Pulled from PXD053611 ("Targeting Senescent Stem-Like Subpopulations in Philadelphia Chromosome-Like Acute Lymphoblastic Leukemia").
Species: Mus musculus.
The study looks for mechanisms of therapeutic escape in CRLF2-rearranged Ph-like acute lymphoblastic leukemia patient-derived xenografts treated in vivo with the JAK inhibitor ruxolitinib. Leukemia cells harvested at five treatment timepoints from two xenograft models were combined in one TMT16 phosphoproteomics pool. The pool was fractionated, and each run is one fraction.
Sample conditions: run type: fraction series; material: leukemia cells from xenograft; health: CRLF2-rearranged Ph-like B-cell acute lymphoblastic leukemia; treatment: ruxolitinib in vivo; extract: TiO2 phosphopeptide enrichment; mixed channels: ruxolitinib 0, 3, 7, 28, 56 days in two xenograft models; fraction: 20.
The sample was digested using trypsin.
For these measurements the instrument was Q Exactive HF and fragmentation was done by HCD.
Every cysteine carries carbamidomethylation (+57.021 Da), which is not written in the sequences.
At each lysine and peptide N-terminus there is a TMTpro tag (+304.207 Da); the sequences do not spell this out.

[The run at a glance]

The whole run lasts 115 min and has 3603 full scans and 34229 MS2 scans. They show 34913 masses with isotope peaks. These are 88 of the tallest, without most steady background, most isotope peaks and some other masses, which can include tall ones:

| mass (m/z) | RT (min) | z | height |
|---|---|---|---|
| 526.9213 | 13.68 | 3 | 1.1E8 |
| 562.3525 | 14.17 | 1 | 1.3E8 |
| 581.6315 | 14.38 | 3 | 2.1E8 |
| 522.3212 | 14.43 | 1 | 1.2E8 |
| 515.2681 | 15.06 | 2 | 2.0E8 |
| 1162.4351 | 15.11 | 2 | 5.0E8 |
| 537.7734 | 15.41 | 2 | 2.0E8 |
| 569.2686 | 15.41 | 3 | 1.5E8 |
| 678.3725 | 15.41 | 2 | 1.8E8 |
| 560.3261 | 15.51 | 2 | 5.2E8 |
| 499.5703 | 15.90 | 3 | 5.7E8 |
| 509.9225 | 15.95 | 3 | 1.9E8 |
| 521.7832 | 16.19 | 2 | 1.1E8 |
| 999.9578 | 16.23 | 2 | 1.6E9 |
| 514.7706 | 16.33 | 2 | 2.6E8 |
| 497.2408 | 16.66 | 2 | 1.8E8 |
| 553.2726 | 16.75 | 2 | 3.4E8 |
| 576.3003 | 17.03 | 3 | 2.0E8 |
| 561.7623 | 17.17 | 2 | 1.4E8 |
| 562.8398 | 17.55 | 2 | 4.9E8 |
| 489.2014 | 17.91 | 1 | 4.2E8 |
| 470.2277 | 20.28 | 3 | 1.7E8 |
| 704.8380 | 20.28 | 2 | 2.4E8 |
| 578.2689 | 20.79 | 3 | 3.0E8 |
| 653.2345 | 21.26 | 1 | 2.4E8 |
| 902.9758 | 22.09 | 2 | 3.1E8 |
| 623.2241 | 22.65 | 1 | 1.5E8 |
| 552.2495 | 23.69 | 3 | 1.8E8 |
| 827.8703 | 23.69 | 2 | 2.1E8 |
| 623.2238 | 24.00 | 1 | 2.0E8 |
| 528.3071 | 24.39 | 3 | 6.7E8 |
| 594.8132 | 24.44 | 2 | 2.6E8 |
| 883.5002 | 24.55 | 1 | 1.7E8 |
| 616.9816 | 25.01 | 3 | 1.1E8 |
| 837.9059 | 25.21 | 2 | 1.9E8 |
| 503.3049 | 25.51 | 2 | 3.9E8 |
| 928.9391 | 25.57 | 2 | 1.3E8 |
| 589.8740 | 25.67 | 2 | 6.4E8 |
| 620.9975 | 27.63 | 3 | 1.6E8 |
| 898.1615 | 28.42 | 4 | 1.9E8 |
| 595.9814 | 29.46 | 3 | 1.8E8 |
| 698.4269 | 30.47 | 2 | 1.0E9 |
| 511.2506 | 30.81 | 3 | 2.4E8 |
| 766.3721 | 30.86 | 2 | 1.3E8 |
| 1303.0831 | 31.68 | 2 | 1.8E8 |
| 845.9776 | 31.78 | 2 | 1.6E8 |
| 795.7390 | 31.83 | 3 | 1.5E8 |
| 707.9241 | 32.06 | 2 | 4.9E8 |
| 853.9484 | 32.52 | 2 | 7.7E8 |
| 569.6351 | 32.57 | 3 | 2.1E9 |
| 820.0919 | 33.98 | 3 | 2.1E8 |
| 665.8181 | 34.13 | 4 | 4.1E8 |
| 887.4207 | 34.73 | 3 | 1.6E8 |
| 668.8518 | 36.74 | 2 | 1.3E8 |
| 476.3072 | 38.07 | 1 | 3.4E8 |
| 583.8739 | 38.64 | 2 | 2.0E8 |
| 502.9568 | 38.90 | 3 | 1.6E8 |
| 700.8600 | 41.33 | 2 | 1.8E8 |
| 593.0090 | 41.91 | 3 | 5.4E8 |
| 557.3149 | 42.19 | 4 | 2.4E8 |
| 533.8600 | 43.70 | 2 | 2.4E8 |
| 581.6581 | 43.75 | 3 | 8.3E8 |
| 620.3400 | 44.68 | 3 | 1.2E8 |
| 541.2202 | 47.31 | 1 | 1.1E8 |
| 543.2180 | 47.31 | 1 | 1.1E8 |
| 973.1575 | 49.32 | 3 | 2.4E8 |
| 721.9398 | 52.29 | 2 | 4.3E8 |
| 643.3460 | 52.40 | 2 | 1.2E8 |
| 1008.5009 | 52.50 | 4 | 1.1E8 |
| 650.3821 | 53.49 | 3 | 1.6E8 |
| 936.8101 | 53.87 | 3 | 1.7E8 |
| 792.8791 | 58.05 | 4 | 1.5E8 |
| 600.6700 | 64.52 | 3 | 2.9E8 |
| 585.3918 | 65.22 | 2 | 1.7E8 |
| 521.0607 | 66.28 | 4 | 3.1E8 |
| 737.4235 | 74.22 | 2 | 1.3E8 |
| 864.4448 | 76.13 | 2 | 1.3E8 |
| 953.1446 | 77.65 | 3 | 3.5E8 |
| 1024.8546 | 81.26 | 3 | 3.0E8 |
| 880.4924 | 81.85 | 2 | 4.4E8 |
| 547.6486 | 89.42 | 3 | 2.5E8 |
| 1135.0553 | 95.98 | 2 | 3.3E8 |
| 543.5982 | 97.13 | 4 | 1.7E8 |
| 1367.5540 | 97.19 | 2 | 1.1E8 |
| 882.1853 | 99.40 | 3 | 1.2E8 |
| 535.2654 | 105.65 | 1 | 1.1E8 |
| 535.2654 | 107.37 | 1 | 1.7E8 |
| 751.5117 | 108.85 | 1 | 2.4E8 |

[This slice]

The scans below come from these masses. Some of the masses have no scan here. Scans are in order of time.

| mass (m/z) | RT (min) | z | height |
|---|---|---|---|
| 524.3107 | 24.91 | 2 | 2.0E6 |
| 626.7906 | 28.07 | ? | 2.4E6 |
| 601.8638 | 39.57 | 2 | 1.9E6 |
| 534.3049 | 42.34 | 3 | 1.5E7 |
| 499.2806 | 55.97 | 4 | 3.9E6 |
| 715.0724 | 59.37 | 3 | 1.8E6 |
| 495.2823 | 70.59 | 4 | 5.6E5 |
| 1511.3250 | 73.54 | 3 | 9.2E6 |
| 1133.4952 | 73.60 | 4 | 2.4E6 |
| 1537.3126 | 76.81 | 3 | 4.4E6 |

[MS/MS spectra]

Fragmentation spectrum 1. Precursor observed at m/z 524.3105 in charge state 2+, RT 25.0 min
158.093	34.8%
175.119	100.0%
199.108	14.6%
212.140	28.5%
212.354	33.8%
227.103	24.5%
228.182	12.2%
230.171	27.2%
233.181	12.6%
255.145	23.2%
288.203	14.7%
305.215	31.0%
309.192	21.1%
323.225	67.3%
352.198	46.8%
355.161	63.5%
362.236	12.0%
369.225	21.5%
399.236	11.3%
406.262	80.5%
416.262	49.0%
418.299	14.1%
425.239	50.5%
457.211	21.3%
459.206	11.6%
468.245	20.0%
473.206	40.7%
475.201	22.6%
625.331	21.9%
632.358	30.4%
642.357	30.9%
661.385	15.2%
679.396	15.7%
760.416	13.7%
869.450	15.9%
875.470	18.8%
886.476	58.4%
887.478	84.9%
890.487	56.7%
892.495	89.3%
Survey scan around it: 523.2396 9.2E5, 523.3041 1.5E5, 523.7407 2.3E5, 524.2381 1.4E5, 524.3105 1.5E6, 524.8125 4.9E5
Proposed peptide: LSSSPPR (fair)
Interpreted peaks:
y1-NH3	158.093
y1	175.119
y2-NH3	255.145
tag ion	305.215
y3-NH3	352.198
y3	369.225
b1	418.299
b4-H2O	661.385
b4	679.396

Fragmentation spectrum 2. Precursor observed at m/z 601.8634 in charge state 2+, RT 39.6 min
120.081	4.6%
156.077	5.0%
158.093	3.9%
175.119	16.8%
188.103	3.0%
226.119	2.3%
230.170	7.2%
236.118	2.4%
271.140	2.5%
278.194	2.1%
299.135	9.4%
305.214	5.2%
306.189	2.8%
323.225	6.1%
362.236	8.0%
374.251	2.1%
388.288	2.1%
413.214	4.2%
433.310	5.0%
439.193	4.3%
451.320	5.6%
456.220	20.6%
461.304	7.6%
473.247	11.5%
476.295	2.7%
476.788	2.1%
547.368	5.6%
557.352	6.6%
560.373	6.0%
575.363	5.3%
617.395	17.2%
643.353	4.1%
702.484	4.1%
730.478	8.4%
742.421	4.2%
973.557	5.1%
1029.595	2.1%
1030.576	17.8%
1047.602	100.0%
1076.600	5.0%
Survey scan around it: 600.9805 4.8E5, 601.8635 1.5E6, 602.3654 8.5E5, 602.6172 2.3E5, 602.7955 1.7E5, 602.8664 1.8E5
Proposed peptide: unknown

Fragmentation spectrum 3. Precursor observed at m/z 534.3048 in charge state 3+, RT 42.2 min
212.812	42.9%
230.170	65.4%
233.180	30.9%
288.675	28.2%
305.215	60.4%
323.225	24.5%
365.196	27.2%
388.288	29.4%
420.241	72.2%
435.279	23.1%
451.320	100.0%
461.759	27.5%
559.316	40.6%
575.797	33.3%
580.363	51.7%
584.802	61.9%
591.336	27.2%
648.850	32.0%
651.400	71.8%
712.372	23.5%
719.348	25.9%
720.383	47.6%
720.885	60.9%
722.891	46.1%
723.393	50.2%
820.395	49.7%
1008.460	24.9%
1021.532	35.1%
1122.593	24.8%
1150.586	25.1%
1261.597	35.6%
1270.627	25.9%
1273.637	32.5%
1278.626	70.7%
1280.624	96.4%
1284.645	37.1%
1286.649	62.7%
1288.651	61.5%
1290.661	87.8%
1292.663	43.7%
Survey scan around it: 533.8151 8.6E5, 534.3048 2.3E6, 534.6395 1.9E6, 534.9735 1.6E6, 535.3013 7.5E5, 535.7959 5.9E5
Proposed peptide: DRCTLAEK (firm)
Interpreted peaks:
b2²⁺	288.675
tag ion	305.215
b1	420.241
y1	451.320
b2-NH3	559.316
b7²⁺	575.797
y2	580.363
y7²⁺	591.336
y3	651.400
b3-NH3	719.348
b4-NH3	820.395
a7	1122.593
b7	1150.586

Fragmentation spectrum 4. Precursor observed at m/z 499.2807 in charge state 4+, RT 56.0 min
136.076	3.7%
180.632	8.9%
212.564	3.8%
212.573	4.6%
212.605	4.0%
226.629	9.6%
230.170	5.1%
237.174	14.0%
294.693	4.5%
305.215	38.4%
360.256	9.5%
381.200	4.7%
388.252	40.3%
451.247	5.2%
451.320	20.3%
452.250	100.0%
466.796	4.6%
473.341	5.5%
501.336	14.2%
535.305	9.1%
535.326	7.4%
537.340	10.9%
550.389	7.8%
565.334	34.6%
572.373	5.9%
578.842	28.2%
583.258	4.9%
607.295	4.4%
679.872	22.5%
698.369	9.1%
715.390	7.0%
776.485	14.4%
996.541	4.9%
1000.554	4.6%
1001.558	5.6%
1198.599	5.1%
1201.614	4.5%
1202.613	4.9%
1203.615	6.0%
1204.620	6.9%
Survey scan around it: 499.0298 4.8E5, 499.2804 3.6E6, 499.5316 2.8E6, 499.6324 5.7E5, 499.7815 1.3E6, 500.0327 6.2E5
Proposed peptide: M(ox)IASDSHRPEVK (firm)
Interpreted peaks:
tag ion	305.215
int SHR	381.200
y1	451.320
b1	452.250
y5²⁺	466.796
b2-CH4SO	501.336
y6²⁺	535.326
a2	537.340
y2	550.389
b2	565.334
b3-CH4SO	572.373
y7²⁺	578.842
y9²⁺	679.872
y10²⁺	715.390
y4	776.485

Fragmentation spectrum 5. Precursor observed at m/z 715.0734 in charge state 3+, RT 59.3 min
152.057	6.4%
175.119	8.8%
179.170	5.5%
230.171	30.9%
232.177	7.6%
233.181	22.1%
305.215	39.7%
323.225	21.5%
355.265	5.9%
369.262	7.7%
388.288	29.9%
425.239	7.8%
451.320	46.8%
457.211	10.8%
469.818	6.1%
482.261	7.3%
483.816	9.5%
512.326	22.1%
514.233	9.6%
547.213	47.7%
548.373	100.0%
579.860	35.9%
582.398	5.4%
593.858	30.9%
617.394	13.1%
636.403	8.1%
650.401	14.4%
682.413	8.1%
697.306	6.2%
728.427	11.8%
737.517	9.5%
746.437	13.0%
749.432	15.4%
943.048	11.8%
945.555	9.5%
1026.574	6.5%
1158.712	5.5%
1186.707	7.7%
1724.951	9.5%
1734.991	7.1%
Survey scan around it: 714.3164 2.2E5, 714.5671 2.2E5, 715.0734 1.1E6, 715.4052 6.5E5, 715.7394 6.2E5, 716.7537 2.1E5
Proposed peptide: KTQGYLES(ph)PK (firm)
Interpreted peaks:
tag ion	305.215
b1²⁺	369.262
y1	451.320
b3²⁺	483.816
b4²⁺	512.326
y2	548.373
b5²⁺	593.858
y3-H3PO4	617.394
b6²⁺	650.401
p-H3PO4³⁺	682.413
b1	737.517
y4-H3PO4	746.437
b8-H3PO4²⁺	749.432
a5	1158.712
b5	1186.707

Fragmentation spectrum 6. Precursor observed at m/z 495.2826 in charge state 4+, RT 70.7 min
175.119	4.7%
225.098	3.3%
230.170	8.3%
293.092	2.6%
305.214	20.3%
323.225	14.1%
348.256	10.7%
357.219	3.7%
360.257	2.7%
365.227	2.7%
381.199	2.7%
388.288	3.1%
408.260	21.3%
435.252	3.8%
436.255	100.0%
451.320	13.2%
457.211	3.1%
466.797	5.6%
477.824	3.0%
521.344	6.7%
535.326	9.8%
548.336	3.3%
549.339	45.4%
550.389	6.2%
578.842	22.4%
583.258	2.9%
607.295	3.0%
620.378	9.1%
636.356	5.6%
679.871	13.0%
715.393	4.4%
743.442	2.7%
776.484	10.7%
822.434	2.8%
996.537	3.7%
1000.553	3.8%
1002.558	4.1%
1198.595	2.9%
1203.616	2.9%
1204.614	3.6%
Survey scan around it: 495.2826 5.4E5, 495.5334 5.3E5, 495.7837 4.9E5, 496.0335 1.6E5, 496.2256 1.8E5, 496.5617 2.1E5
Compared with scan 4, the neutral mass is about 15.99 Da lighter. Shared peaks include scan 4's y1, y2, y4, y5²⁺, y6²⁺, y7²⁺, y9²⁺ and y10²⁺. Moved by the same mass: that scan's b1 to 436.255, b2 to 549.339.
Proposed peptide: MIASDSHRPEVK (firm)
Interpreted peaks:
int SH	225.098
tag ion	305.214
y6³⁺	357.219
int SHR	381.199
a1	408.260
b1	436.255
y1	451.320
y5²⁺	466.797
a2	521.344
y6²⁺	535.326
b2	549.339
y2	550.389
y7²⁺	578.842
b3	620.378
y8²⁺	636.356
y9²⁺	679.871
y10²⁺	715.393
y4	776.484
b5	822.434

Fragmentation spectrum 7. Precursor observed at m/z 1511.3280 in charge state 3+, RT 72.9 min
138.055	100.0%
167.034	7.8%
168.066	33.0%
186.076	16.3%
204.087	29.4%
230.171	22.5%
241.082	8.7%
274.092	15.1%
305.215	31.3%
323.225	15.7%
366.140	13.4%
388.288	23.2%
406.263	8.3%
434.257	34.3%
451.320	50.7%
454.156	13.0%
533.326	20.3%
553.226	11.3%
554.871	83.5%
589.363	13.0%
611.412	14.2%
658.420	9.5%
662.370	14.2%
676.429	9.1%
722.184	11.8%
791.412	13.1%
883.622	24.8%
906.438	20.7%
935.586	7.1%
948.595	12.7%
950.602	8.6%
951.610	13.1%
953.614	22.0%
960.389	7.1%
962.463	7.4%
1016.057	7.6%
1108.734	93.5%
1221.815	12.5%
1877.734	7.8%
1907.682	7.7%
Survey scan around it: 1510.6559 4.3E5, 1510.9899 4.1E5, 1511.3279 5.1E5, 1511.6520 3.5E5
Proposed peptide: EVEEDS(ph)EDEEM(ox)SEDEDDSS(ph)GEEEVVIPQKK as its M+2 isotope (tentative); or EVEEDSEDEEM(ox)SEDEDDS(ph)S(ph)GEEEVVIPQKK as its M+2 isotope (speculative); or EVEEDS(ph)EDEEM(ox)S(ph)EDEDDSSGEEEVVIPQKK as its M+2 isotope (speculative); or EVEEDSEDEEM(ox)S(ph)EDEDDSS(ph)GEEEVVIPQKK as its M+2 isotope (speculative)
These differ only in where the modification sits.
Interpreted peaks (best match):
tag ion	305.215
a1	406.263
b1	434.257
y1	451.320
b2	533.326
y4²⁺	554.871
y5²⁺	611.412
int PQK	658.420
b3	662.370
b4	791.412
y2	883.622
b5	906.438
y12²⁺	1016.057
y4	1108.734
y5	1221.815

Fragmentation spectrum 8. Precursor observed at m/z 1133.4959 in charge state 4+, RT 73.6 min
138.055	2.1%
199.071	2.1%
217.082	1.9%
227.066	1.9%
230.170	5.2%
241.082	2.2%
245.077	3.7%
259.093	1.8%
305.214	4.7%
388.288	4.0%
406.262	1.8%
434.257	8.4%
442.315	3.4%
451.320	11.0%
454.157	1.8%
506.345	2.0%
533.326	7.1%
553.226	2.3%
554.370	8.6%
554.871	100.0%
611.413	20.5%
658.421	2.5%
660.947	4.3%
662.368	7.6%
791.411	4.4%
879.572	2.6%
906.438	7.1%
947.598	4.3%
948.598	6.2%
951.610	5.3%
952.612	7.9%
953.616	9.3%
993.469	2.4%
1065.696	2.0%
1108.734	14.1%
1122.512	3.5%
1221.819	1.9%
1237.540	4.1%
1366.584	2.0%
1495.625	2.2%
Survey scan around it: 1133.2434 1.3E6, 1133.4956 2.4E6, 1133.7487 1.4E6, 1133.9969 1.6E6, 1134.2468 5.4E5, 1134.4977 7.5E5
Proposed peptide: EVEEDSEDEEM(ox)S(ph)EDEDDS(ph)SGEEEVVIPQKK as its M+1 isotope (speculative); or EVEEDSEDEEM(ox)S(ph)EDEDDSS(ph)GEEEVVIPQKK as its M+1 isotope (speculative); or EVEEDSEDEEM(ox)SEDEDDS(ph)S(ph)GEEEVVIPQKK as its M+1 isotope (speculative)
These differ only in where the modification sits.
Interpreted peaks (best match):
int SE-H2O	199.071
int SE	217.082
int ED-H2O	227.066
int EE-H2O	241.082
int ED	245.077
int EE	259.093
tag ion	305.214
a1	406.262
b1	434.257
y2²⁺	442.315
y1	451.320
y3²⁺	506.345
b2	533.326
y4²⁺	554.871
y5²⁺	611.413
int PQK	658.421
y6²⁺	660.947
b3	662.368
b4	791.411
b5	906.438
b6	993.469
y4	1108.734
b7	1122.512
y5	1221.819
b8	1237.540
b9	1366.584
b10	1495.625

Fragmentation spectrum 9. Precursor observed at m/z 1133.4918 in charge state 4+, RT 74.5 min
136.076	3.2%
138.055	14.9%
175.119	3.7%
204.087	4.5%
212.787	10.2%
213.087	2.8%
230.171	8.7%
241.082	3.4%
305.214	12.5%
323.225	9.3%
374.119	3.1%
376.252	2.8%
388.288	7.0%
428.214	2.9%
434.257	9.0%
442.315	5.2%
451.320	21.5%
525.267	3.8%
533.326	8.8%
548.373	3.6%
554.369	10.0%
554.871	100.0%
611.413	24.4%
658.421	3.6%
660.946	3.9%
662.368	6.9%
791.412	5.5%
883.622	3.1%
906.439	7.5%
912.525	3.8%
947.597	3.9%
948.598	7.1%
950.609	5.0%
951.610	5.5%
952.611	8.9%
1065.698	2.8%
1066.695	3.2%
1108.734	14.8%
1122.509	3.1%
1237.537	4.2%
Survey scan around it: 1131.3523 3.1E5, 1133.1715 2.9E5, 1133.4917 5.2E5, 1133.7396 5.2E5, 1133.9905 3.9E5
Proposed peptide: EVEEDSEDEEM(ox)S(ph)EDEDDS(ph)SGEEEVVIPQKK as its M+1 isotope (speculative); or EVEEDSEDEEM(ox)SEDEDDS(ph)S(ph)GEEEVVIPQKK as its M+1 isotope (speculative); or EVEEDSEDEEM(ox)S(ph)EDEDDSS(ph)GEEEVVIPQKK as its M+1 isotope (speculative)
These differ only in where the modification sits.
Interpreted peaks (best match):
tag ion	305.214
int EED	374.119
b1	434.257
y2²⁺	442.315
y1	451.320
b2	533.326
y4²⁺	554.871
y5²⁺	611.413
int PQK	658.421
y6²⁺	660.946
b3	662.368
b4	791.412
y2	883.622
b5	906.439
y4	1108.734
b7	1122.509
b8	1237.537

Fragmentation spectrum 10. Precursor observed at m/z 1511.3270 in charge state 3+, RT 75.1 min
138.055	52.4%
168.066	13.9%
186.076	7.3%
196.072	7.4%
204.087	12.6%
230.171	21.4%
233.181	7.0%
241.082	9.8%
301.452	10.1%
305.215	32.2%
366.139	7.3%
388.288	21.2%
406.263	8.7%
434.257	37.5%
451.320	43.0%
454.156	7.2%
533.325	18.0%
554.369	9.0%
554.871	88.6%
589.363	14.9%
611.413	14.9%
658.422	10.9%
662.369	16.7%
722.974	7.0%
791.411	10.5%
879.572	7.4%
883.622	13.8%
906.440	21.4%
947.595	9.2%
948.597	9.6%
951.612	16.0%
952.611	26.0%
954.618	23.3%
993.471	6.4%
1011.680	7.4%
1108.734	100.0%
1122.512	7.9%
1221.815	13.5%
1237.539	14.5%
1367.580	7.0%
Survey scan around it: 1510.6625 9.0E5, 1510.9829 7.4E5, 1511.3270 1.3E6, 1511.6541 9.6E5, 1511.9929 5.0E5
Proposed peptide: EVEEDSEDEEM(ox)S(ph)EDEDDS(ph)SGEEEVVIPQKK as its M+2 isotope (speculative); or EVEEDSEDEEM(ox)S(ph)EDEDDSS(ph)GEEEVVIPQKK as its M+2 isotope (speculative); or EVEEDSEDEEM(ox)SEDEDDS(ph)S(ph)GEEEVVIPQKK as its M+2 isotope (speculative)
These differ only in where the modification sits.
Interpreted peaks (best match):
tag ion	305.215
a1	406.263
b1	434.257
y1	451.320
b2	533.325
y4²⁺	554.871
y5²⁺	611.413
int PQK	658.422
b3	662.369
b4	791.411
y2	883.622
b5	906.440
b6	993.471
y3	1011.680
y4	1108.734
b7	1122.512
y5	1221.815
b8	1237.539

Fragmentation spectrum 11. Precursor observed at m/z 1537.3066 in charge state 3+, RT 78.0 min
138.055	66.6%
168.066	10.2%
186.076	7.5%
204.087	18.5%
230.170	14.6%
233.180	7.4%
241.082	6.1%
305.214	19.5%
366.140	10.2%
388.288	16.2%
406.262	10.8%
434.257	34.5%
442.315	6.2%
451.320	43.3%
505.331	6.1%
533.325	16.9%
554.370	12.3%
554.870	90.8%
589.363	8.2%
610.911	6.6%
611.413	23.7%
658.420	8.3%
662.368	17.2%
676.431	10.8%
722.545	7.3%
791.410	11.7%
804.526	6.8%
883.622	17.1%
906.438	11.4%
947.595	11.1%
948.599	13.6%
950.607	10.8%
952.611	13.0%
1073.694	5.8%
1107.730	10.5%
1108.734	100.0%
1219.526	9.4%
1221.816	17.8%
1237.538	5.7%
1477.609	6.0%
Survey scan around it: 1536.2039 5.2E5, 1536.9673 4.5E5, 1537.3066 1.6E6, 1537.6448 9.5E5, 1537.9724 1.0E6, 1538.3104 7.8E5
Proposed peptide: EVEEDS(ph)EDEEM(ox)S(ph)EDEDDS(ph)SGEEEVVIPQKK (speculative); or EVEEDS(ph)EDEEM(ox)S(ph)EDEDDSS(ph)GEEEVVIPQKK (speculative); or EVEEDS(ph)EDEEM(ox)SEDEDDS(ph)S(ph)GEEEVVIPQKK (speculative); or EVEEDSEDEEM(ox)S(ph)EDEDDS(ph)S(ph)GEEEVVIPQKK (speculative)
These differ only in where the modification sits.
Interpreted peaks (best match):
tag ion	305.214
a1	406.262
b1	434.257
y2²⁺	442.315
y1	451.320
a2	505.331
b2	533.325
y4²⁺	554.870
y5²⁺	611.413
int PQK	658.420
b3	662.368
b4	791.410
y2	883.622
b5	906.438
y4	1108.734
b8-H3PO4	1219.526
y5	1221.816
b10-H3PO4	1477.609

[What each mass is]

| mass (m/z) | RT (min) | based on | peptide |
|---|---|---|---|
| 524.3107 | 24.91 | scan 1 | LSSSPPR (uncertain) |
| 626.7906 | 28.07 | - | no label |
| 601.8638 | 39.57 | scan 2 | no label |
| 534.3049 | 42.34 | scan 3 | DRCTLAEK |
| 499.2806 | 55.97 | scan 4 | M(ox)IASDSHRPEVK |
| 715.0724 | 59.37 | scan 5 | KTQGYLES(ph)PK |
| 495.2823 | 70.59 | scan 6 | MIASDSHRPEVK |
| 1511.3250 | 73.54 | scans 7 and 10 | EVEEDS(ph)EDEEM(ox)SEDEDDSS(ph)GEEEVVIPQKK as its M+2 isotope (only a guess) |
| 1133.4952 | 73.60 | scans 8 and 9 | EVEEDSEDEEM(ox)S(ph)EDEDDS(ph)SGEEEVVIPQKK as its M+1 isotope (site uncertain) |
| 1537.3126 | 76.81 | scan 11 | EVEEDS(ph)EDEEM(ox)S(ph)EDEDDS(ph)SGEEEVVIPQKK (site uncertain) |